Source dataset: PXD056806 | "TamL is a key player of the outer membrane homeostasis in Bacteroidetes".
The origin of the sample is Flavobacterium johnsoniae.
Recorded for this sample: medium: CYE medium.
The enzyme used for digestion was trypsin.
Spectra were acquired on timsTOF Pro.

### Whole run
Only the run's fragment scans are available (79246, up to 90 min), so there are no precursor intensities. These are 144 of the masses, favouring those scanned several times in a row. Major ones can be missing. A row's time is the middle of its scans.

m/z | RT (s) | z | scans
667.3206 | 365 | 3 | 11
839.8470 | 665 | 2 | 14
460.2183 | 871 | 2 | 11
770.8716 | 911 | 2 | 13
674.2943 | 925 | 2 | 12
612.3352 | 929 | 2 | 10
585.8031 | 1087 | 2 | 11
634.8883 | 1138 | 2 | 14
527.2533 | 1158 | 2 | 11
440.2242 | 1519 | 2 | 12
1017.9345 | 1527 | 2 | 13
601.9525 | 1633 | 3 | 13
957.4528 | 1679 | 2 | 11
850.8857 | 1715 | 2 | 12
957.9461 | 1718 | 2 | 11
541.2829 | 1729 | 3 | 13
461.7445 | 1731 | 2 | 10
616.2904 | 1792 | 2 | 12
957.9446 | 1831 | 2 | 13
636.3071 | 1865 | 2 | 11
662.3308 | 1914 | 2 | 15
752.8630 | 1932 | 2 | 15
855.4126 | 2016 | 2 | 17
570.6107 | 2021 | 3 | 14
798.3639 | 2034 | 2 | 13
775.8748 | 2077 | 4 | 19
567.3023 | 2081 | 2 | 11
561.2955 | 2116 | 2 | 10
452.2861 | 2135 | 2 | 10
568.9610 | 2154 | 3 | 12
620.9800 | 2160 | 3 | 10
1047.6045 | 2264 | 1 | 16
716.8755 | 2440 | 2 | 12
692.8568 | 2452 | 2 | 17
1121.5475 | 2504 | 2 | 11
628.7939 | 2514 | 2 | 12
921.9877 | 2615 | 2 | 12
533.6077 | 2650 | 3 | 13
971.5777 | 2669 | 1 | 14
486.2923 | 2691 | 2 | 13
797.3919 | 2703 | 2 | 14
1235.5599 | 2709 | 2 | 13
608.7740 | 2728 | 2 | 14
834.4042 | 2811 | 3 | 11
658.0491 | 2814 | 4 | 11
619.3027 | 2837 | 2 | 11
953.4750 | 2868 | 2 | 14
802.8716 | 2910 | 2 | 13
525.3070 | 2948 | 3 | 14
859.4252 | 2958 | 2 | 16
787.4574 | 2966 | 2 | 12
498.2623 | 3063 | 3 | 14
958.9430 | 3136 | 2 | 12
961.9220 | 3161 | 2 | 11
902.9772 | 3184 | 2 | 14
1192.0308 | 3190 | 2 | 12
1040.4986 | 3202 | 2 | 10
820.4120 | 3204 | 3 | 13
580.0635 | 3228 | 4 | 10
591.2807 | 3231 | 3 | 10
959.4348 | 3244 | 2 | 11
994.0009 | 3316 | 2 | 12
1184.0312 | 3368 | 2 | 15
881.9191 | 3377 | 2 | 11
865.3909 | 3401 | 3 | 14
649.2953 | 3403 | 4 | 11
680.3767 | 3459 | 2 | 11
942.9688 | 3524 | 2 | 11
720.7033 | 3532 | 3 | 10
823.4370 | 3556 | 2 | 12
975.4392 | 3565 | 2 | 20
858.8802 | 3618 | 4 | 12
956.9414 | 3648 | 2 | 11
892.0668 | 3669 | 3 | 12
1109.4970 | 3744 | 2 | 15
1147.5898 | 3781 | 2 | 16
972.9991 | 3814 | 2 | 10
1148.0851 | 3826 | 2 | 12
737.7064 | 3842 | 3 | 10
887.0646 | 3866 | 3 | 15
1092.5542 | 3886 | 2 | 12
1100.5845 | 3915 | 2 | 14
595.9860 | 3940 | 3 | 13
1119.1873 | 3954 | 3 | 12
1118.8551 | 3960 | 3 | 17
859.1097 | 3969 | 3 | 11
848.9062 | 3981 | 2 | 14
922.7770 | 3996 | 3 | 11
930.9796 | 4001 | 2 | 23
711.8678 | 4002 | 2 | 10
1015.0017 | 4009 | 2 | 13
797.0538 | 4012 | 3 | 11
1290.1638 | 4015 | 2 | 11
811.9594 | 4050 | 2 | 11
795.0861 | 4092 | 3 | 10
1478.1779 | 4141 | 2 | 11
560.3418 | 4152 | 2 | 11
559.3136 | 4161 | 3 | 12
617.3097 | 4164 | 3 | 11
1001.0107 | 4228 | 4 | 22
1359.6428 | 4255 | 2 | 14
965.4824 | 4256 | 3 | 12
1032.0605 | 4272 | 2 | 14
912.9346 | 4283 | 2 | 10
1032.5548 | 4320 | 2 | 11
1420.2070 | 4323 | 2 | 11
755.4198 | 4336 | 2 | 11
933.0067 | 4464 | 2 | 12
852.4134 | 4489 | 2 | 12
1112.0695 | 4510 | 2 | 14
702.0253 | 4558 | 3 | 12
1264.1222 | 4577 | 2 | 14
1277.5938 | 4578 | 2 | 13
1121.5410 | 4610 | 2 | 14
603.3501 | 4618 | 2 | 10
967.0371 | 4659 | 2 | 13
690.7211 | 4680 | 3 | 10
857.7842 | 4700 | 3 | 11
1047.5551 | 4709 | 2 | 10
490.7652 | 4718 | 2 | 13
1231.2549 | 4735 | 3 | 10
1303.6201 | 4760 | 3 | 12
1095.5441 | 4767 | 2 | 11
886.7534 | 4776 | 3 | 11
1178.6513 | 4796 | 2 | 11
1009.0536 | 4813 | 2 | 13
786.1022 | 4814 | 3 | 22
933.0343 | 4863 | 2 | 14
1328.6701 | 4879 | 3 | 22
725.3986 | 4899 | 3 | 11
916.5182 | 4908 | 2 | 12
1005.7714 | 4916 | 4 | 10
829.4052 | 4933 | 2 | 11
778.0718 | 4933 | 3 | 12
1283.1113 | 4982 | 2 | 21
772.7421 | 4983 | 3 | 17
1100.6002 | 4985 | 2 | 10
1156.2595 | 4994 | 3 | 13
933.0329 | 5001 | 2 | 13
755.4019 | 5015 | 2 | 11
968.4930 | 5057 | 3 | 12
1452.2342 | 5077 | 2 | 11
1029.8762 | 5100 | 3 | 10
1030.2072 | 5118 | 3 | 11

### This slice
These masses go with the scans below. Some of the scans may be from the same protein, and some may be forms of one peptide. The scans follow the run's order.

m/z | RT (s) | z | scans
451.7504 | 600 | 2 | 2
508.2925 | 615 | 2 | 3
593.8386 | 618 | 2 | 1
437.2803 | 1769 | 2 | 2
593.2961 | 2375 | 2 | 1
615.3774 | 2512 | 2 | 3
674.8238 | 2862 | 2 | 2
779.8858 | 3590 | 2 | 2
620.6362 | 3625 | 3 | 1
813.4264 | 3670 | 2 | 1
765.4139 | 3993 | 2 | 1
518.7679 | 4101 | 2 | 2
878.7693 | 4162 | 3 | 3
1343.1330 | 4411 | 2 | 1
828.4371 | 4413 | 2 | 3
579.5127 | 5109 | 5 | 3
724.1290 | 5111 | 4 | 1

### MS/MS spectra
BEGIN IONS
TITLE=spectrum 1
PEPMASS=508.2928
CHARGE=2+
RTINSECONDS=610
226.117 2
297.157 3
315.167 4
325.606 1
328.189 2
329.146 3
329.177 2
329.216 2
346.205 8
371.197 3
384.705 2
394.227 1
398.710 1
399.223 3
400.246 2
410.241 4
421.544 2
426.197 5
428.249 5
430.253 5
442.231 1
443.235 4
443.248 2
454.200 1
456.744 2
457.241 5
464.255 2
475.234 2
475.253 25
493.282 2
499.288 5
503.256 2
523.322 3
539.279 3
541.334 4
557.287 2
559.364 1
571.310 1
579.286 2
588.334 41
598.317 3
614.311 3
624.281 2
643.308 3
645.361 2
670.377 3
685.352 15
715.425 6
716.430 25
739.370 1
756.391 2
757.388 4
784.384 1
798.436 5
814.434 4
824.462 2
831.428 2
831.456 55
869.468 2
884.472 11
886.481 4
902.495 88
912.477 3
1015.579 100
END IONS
What each peak is:
346.205 → y3 +QAK
475.253 → y4 +E
588.334 → y5 +I
716.430 → y6 +K
831.456 → y7 +D
902.495 → y8 +A
428.249 → b4
541.334 → b5 +I
670.377 → b6 +E
798.436 → b7 +Q
869.468 → b8 +A
457.241 → y4-H2O
571.310 → y5-NH3
814.434 → y7-NH3
443.235 → y8-NH3++
410.241 → b4-H2O
523.322 → b5-H2O
499.288 → prec-H2O++
1015.579 → prec
315.167 → ADK internal
329.146 → EQA internal
442.231 → IEQA internal
Likeliest peptide: IADKIEQAK (almost certain)
From: Peptidase family M61 domain protein (Fjoh_2360, A5FHC7)

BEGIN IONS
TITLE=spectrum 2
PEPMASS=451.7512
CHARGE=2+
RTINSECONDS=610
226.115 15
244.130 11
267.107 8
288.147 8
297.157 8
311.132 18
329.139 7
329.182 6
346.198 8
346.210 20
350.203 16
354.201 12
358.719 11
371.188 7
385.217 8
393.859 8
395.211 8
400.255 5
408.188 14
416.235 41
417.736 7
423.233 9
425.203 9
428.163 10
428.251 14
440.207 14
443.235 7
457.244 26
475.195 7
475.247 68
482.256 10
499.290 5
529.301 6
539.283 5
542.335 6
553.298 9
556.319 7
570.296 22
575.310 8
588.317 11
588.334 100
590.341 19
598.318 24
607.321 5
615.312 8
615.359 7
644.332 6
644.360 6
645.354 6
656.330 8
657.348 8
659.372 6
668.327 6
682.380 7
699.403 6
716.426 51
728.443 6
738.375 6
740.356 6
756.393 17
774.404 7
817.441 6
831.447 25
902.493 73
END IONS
Against scan 1, this peptide measures about 113.08 Da lighter. The peaks in common include that scan's y3, y4, y5, y6 and y7. Shifted by that mass: that scan's b5 to 428.251 (b4 here), b8 to 756.393 (b7 here).
What each peak is:
346.210 → y3 +QAK
475.247 → y4 +E
588.334 → y5 +I
716.426 → y6 +K
358.719 → y6++
831.447 → y7 +D
416.235 → y7++
428.251 → b4
756.393 → b7 +EQA
329.182 → y3-NH3
457.244 → y4-H2O
699.403 → y6-NH3
350.203 → y6-NH3++
297.157 → b3-H2O
539.283 → b5-H2O
668.327 → b6-NH3
738.375 → b7-H2O
400.255 → a4
443.235 → prec-NH3++
902.493 → prec
244.130 → DK internal
499.290 → KIEQ internal
Likeliest peptide: ADKIEQAK (almost certain)
From: Peptidase family M61 domain protein (Fjoh_2360, A5FHC7)

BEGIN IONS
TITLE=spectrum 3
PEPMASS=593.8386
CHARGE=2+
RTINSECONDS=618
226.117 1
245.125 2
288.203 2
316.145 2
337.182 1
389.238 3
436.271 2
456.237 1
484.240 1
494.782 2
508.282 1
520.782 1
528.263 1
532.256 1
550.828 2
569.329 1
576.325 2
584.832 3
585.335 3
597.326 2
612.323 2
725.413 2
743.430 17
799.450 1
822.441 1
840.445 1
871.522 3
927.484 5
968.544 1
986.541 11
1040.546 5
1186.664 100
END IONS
What each peak is:
389.238 → y3 +ELK
743.430 → y6 +PKE
871.522 → y7 +K
436.271 → y7++
986.541 → y8 +D
316.145 → b3 +SID
927.484 → b8
1040.546 → b9 +L
520.782 → b9++
725.413 → y6-H2O
968.544 → y8-H2O
584.832 → prec-H2O++
585.335 → prec-NH3++
1186.664 → prec
484.240 → PKEE internal
597.326 → PKEEL internal
Likeliest peptide: SIDKPKEELK (almost certain)
From: Candidate beta-glucosidase Glycoside hydrolase family 3 (Fjoh_3392, A5FEF5)

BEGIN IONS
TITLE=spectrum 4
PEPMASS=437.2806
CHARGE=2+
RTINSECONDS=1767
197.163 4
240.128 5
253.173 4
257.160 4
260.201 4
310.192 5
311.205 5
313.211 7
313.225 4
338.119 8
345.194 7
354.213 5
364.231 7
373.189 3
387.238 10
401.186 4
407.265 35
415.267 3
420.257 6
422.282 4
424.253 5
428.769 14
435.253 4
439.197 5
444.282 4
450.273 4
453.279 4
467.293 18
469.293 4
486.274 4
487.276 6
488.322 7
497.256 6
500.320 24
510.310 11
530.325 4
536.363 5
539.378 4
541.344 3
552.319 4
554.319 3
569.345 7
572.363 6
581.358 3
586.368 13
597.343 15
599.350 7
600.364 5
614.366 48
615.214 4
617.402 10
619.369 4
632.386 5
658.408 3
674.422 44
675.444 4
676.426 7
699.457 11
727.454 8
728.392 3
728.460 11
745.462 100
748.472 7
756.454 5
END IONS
What each peak is:
260.201 → y2 +LK
407.265 → y3 +F
617.402 → y5 +PI
674.422 → y6 +G
745.462 → y7 +A
257.160 → b3 +KAG
354.213 → b4 +P
467.293 → b5 +I
614.366 → b6 +F
727.454 → b7 +L
364.231 → b7++
450.273 → b5-NH3
597.343 → b6-NH3
586.368 → a6
699.457 → a7
428.769 → prec-NH3++
Likeliest peptide: KAGPIFLK (almost certain)
From: Peptidase family M61 domain protein (Fjoh_2360, A5FHC7)

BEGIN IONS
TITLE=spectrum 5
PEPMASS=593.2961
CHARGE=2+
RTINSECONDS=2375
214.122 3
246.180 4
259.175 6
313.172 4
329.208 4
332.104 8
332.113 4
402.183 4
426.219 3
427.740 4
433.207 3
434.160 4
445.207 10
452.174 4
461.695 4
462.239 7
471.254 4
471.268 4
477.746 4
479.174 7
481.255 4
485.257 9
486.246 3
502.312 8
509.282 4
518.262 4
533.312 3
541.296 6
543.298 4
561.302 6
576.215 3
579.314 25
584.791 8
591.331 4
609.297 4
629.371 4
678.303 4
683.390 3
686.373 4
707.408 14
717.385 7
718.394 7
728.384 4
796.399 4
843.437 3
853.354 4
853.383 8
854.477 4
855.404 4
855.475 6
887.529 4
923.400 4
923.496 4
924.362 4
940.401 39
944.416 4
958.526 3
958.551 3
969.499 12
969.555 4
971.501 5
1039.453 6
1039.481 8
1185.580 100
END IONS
What each peak is:
246.180 → y2 +VK
579.314 → y5 +AFD
707.408 → y6 +K
854.477 → y7 +F
427.740 → y7++
969.499 → y8 +D
485.257 → y8++
332.113 → b3 +SED
479.174 → b4 +F
678.303 → b6 +KA
940.401 → b8 +FD
1039.481 → b9 +V
561.302 → y5-H2O
461.695 → b8-H2O++
1185.580 → prec
433.207 → AFDV internal
Likeliest peptide: SEDFKAFDVK (almost certain)
From: Peptidase family M61 domain protein (Fjoh_2360, A5FHC7)

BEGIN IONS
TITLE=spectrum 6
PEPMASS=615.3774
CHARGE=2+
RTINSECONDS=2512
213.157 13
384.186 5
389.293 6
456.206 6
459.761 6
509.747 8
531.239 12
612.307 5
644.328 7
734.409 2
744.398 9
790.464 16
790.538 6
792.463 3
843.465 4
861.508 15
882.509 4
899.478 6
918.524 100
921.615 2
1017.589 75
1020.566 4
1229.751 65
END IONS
What each peak is:
790.464 → y7
861.508 → y8 +A
918.524 → y9 +G
459.761 → y9++
1017.589 → y10 +V
213.157 → b2 +VL
Likeliest peptide: VLVGASSLDIKK (highly likely)
From: Candidate beta-glucosidase Glycoside hydrolase family 3 (Fjoh_3392, A5FEF5)

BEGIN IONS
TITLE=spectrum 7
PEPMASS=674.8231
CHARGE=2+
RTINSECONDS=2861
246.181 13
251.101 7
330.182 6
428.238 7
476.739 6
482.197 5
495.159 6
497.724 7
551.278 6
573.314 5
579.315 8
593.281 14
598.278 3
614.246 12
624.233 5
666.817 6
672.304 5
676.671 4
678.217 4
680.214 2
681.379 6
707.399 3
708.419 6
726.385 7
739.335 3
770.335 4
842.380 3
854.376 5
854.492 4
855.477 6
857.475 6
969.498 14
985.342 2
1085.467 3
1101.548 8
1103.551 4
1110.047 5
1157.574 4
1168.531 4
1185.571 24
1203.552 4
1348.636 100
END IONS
Compared with scan 5, the neutral mass is about 163.05 Da heavier. The peaks in common include scan 5's y2, y5, y6 and y8.
What each peak is:
246.181 → y2 +VK
579.315 → y5 +AFD
707.399 → y6 +K
969.498 → y8 +DF
1185.571 → y10 +SE
251.101 → b2 +YS
770.335 → b6
476.739 → y8-NH3++
1168.531 → y10-NH3
624.233 → b5-H2O
1085.467 → b9-H2O
1348.636 → prec
Likeliest peptide: YSEDFKAFDVK (almost certain)
From: Peptidase family M61 domain protein (Fjoh_2360, A5FHC7)

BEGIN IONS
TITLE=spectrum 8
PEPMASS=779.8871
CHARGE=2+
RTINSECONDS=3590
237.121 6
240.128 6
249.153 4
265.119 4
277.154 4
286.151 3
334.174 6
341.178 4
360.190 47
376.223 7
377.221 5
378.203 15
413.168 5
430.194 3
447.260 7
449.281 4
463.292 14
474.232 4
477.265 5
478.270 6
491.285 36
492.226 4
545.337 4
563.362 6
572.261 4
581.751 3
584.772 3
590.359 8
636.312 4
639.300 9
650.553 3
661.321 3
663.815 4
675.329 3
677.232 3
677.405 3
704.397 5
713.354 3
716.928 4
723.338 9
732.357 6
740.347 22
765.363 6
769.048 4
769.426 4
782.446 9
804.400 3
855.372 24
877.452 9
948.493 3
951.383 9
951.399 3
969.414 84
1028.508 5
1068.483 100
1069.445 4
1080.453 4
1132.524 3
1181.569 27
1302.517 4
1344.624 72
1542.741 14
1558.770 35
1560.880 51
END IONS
What each peak is:
492.226 → y4
639.300 → y5 +F
740.347 → y6 +T
855.372 → y7 +D
969.414 → y8 +N
1068.483 → y9 +V
1181.569 → y10 +L
1344.624 → y11 +Y
723.338 → y12++ +T
378.203 → b3 +ITY
491.285 → b4 +L
590.359 → b5 +V
704.397 → b6 +N
951.399 → y8-H2O
663.815 → y11-H2O++
360.190 → b3-H2O
463.292 → a4
1558.770 → prec
237.121 → TY-CO internal
265.119 → TY internal
277.154 → YL internal
376.223 → YLV internal
430.194 → VNDT internal
Likeliest peptide: ITYLVNDTFDTEK (almost certain)
From: Peptidase family M61 domain protein (Fjoh_2360, A5FHC7)

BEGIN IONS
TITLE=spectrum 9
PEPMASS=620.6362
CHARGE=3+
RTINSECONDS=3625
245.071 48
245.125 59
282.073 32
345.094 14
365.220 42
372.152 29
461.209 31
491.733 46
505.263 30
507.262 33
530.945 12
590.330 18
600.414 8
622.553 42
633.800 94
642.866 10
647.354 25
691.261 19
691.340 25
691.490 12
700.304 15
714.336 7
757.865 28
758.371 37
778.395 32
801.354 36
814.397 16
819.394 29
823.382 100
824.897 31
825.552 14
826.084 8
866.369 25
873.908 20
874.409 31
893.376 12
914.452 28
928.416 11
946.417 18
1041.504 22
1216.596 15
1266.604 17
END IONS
What each peak is:
1266.604 → y11
633.800 → y11++
757.865 → y13++ +TF
823.382 → y14++ +M
873.908 → y15++ +T
691.340 → b6
758.371 → y13++ isotope
874.409 → y15++ isotope
Likeliest peptide: LTMTFPMKYEDTPSAK (highly likely)
From: Candidate beta-glucosidase Glycoside hydrolase family 3 (Fjoh_3392, A5FEF5)

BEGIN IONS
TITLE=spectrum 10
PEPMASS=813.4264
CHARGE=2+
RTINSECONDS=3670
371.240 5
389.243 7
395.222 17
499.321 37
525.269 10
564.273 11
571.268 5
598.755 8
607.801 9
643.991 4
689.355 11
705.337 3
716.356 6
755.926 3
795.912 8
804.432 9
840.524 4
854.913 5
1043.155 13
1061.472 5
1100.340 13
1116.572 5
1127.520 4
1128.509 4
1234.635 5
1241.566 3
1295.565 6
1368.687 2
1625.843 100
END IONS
What each peak is:
395.222 → y3 +TFK
1127.520 → y9
564.273 → y9++
1368.687 → y11 +KL
499.321 → b5
607.801 → b11-NH3++
804.432 → prec-H2O++
1625.843 → prec
Likeliest peptide: GTVKLPFEETETFK (about even)
From: Peptidase family M61 domain protein (Fjoh_2360, A5FHC7), if the peptide is right

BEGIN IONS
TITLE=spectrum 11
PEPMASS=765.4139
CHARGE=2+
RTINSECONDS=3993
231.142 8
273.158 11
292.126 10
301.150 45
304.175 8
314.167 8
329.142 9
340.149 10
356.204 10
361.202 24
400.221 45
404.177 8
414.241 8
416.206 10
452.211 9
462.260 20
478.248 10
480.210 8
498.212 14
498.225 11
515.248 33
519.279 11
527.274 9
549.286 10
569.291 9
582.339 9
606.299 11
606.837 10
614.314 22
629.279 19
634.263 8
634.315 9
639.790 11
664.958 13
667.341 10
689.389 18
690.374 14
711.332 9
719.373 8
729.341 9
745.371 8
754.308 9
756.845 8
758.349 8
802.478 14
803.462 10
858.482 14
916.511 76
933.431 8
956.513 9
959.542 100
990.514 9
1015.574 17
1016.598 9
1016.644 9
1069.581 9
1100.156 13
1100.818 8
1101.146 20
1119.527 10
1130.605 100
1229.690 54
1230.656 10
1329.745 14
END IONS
What each peak is:
361.202 → y3 +DVK
462.260 → y4 +T
689.389 → y6 +NL
802.478 → y7 +I
916.511 → y8 +N
1015.574 → y9 +V
1130.605 → y10 +D
1229.690 → y11 +V
301.150 → b3 +SNV
400.221 → b4 +V
515.248 → b5 +D
614.314 → b6 +V
606.837 → y11-NH3++
498.225 → b5-NH3
711.332 → b7-NH3
273.158 → a3
Likeliest peptide: SNVVDVNINLTDVK (almost certain)
From: Peptidase family M61 domain protein (Fjoh_2360, A5FHC7)

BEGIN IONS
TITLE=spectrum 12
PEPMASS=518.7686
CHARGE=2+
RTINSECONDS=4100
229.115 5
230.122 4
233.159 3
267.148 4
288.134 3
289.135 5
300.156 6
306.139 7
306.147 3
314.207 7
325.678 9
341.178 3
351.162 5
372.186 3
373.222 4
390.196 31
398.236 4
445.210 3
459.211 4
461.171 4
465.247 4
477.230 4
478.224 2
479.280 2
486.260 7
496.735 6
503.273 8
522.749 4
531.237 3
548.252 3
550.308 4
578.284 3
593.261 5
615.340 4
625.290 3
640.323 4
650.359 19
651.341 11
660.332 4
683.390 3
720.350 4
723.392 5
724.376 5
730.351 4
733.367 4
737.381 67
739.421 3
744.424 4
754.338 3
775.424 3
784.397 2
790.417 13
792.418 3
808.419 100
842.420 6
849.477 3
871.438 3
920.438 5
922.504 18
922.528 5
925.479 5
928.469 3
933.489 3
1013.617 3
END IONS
What each peak is:
390.196 → y3 +ENK
503.273 → y4 +L
650.359 → y5 +F
325.678 → y5++
737.381 → y6 +S
808.419 → y7 +A
229.115 → b2 +DL
300.156 → b3 +A
372.186 → y3-H2O
486.260 → y4-NH3
720.350 → y6-NH3
790.417 → y7-H2O
477.230 → SFLE internal
Likeliest peptide: DLASFLENK (almost certain)
From: Candidate beta-glucosidase Glycoside hydrolase family 3 (Fjoh_3392, A5FEF5)

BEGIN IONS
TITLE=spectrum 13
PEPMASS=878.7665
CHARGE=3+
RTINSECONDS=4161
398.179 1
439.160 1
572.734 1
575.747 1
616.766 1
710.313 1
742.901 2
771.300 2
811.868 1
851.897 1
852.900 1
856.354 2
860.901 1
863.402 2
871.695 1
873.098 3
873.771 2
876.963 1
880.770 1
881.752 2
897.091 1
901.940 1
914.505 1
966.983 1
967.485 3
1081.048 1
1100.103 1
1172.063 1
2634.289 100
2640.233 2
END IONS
What each peak is:
914.505 → y8
742.901 → y14++
439.160 → b4
771.300 → b8
575.747 → b11++ +LEH
710.313 → b14++ +PTA
860.901 → b17++ +TTV
966.983 → b19++ +VL
851.897 → b17-H2O++
873.098 → prec-NH3+++
2634.289 → prec
Likeliest peptide: DDAHGFGALEHPTATTVVLPETMPK (highly likely)
From: Peptidase family M61 domain protein (Fjoh_2360, A5FHC7)

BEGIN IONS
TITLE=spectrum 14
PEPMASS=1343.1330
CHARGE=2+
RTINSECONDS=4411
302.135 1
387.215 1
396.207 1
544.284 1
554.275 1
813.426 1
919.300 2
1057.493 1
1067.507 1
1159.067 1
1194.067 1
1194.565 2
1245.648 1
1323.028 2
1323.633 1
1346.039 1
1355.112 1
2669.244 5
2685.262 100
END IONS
What each peak is:
813.426 → y7
1057.493 → y19++
396.207 → b3-H2O
554.275 → b5-H2O
2685.262 → prec
Likeliest peptide: NWLGTPADNPANVTYEEGVYVGYR (about even)
From: Candidate beta-glucosidase Glycoside hydrolase family 3 (Fjoh_3392, A5FEF5), if the peptide is right

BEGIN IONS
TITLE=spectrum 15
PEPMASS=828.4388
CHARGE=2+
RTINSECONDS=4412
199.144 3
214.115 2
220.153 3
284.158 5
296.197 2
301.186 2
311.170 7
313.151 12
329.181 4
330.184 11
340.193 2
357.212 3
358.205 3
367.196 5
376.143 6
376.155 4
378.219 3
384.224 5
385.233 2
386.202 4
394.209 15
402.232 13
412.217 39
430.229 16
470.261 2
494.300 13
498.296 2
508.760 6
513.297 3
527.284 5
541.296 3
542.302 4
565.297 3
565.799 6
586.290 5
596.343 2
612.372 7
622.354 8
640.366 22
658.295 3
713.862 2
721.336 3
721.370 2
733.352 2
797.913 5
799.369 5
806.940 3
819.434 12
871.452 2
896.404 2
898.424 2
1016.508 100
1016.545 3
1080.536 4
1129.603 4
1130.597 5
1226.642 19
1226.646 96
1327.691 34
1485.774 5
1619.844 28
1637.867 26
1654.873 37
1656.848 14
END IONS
What each peak is:
494.300 → y4
1016.508 → y8
508.760 → y8++
1129.603 → y9 +I
565.297 → y9++
1226.646 → y10 +P
1327.691 → y11 +T
1485.774 → y13 +GT
329.181 → b4
430.229 → b5 +T
527.284 → b6 +P
640.366 → b7 +I
311.170 → b4-H2O
412.217 → b5-H2O
622.354 → b7-H2O
301.186 → a4
402.232 → a5
612.372 → a7
819.434 → prec-H2O++
586.290 → PIPYD internal
733.352 → PIPYDF internal
799.369 → PYDFYL internal
1130.597 → y9 isotope
Likeliest peptide: VAGTTPIPYDFYLAK (highly likely)
From: Peptidase family M61 domain protein (Fjoh_2360, A5FHC7)

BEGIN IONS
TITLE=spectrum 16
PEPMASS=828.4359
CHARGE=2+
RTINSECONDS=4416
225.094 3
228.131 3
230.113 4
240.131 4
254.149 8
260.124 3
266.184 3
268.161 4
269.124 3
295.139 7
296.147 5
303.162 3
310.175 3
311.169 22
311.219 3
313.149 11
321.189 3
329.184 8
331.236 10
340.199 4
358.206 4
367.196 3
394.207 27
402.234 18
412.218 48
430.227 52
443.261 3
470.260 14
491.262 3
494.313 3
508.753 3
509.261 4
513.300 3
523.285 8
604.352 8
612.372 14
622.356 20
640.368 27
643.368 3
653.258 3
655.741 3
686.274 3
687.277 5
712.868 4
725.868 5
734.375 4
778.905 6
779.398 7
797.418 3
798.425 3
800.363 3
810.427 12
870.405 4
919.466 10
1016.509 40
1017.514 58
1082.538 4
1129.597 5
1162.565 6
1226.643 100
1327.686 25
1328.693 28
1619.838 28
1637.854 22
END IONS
The same precursor as scan 15 and at about the same time. Recurring here: scan 15's b4, b5, b7, y8, y8++, y9, y10 and y11.
What each peak is:
331.236 → y3 +LAK
919.466 → y7
1016.509 → y8 +P
508.753 → y8++
1129.597 → y9 +I
1226.643 → y10 +P
1327.686 → y11 +T
778.905 → y14++ +AGT
228.131 → b3 +VAG
329.184 → b4 +T
430.227 → b5 +T
640.368 → b7 +PI
1162.565 → b11
734.375 → y13-H2O++
311.169 → b4-H2O
412.218 → b5-H2O
622.356 → b7-H2O
402.234 → a5
612.372 → a7
230.113 → AGT internal
260.124 → GTT internal
1328.693 → y11 isotope
Likeliest peptide: VAGTTPIPYDFYLAK (almost certain)
From: Peptidase family M61 domain protein (Fjoh_2360, A5FHC7)

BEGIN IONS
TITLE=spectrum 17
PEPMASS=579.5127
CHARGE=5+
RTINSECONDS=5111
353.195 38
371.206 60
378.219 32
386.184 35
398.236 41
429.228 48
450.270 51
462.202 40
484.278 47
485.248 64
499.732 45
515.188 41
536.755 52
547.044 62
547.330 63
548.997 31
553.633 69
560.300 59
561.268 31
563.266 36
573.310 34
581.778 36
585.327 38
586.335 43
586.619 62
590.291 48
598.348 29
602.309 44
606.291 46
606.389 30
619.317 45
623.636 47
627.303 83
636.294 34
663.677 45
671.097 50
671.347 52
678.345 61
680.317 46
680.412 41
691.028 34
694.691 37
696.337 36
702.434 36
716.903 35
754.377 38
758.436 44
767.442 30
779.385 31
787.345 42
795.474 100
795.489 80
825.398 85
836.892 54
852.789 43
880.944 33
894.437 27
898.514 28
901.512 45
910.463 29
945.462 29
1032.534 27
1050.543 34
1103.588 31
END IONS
What each peak is:
371.206 → y3 +HSK
484.278 → y4 +I
585.327 → y5 +T
795.474 → y7 +PL
398.236 → y7++
1103.588 → y19++
894.437 → y23+++
429.228 → b4
353.195 → y3-H2O
680.412 → y6-H2O
671.347 → b6-NH3
Likeliest peptide: LVESMKDVVSHEFFHIVTPLTIHSK (highly likely)
From: Peptidase family M61 domain protein (Fjoh_2360, A5FHC7)

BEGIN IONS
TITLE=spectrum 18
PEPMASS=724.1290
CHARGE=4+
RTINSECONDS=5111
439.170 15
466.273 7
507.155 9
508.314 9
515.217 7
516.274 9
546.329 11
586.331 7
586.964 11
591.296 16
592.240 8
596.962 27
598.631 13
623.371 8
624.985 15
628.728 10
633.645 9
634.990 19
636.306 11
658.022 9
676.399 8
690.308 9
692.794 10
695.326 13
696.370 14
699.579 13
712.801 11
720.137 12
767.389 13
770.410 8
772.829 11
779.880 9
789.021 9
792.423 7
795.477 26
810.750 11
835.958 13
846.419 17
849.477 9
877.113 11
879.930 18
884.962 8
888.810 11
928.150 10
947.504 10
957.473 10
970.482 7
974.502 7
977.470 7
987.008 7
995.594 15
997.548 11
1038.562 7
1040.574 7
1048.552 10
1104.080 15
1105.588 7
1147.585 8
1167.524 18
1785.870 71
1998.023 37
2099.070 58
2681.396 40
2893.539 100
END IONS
What each peak is:
795.477 → y7
995.594 → y9 +VT
623.371 → y11++ +HI
2681.396 → y23
1785.870 → b15
1998.023 → b17 +IV
2099.070 → b18 +T
770.410 → b20+++ +PL
546.329 → y10-NH3++
2893.539 → prec
Likeliest peptide: LVESMKDVVSHEFFHIVTPLTIHSK (highly likely)
From: Peptidase family M61 domain protein (Fjoh_2360, A5FHC7)

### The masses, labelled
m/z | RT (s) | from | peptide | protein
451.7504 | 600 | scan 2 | ADKIEQAK | Peptidase family M61 domain protein (A5FHC7)
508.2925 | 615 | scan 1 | IADKIEQAK | Peptidase family M61 domain protein (A5FHC7)
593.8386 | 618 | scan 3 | SIDKPKEELK | Candidate beta-glucosidase Glycoside hydrolase family 3 (A5FEF5)
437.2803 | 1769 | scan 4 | KAGPIFLK | Peptidase family M61 domain protein (A5FHC7)
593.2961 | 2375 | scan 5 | SEDFKAFDVK | Peptidase family M61 domain protein (A5FHC7)
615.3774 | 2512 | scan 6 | VLVGASSLDIKK | Candidate beta-glucosidase Glycoside hydrolase family 3 (A5FEF5)
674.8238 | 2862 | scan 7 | YSEDFKAFDVK | Peptidase family M61 domain protein (A5FHC7)
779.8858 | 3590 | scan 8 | ITYLVNDTFDTEK | Peptidase family M61 domain protein (A5FHC7)
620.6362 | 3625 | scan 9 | LTMTFPMKYEDTPSAK | Candidate beta-glucosidase Glycoside hydrolase family 3 (A5FEF5)
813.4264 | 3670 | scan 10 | GTVKLPFEETETFK (uncertain) | Peptidase family M61 domain protein (A5FHC7), if the peptide is right
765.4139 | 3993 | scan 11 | SNVVDVNINLTDVK | Peptidase family M61 domain protein (A5FHC7)
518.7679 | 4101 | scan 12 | DLASFLENK | Candidate beta-glucosidase Glycoside hydrolase family 3 (A5FEF5)
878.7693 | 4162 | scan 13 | DDAHGFGALEHPTATTVVLPETMPK | Peptidase family M61 domain protein (A5FHC7)
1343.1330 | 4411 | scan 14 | NWLGTPADNPANVTYEEGVYVGYR (uncertain) | Candidate beta-glucosidase Glycoside hydrolase family 3 (A5FEF5), if the peptide is right
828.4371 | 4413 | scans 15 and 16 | VAGTTPIPYDFYLAK | Peptidase family M61 domain protein (A5FHC7)
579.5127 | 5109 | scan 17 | LVESMKDVVSHEFFHIVTPLTIHSK | Peptidase family M61 domain protein (A5FHC7)
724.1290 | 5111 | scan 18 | LVESMKDVVSHEFFHIVTPLTIHSK | Peptidase family M61 domain protein (A5FHC7)

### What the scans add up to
- Scans 1, 2, 4, 5, 7, 8, 11, 13, 15, 16, 17 and 18: 10 peptides of Peptidase family M61 domain protein (Fjoh_2360, A5FHC7). These scans cover residues 26-39, 77-87, 112-124, 276-300, 303-327, 373-381, 475-489 and 499-506 of its 617 residues. Scan 10 may belong here too.
- Scans 3, 6, 9 and 12: 4 peptides of Candidate beta-glucosidase Glycoside hydrolase family 3 (Fjoh_3392, A5FEF5). These scans cover residues 615-630, 720-729, 753-761 and 773-784 of its 814 residues. Scan 14 may belong here too.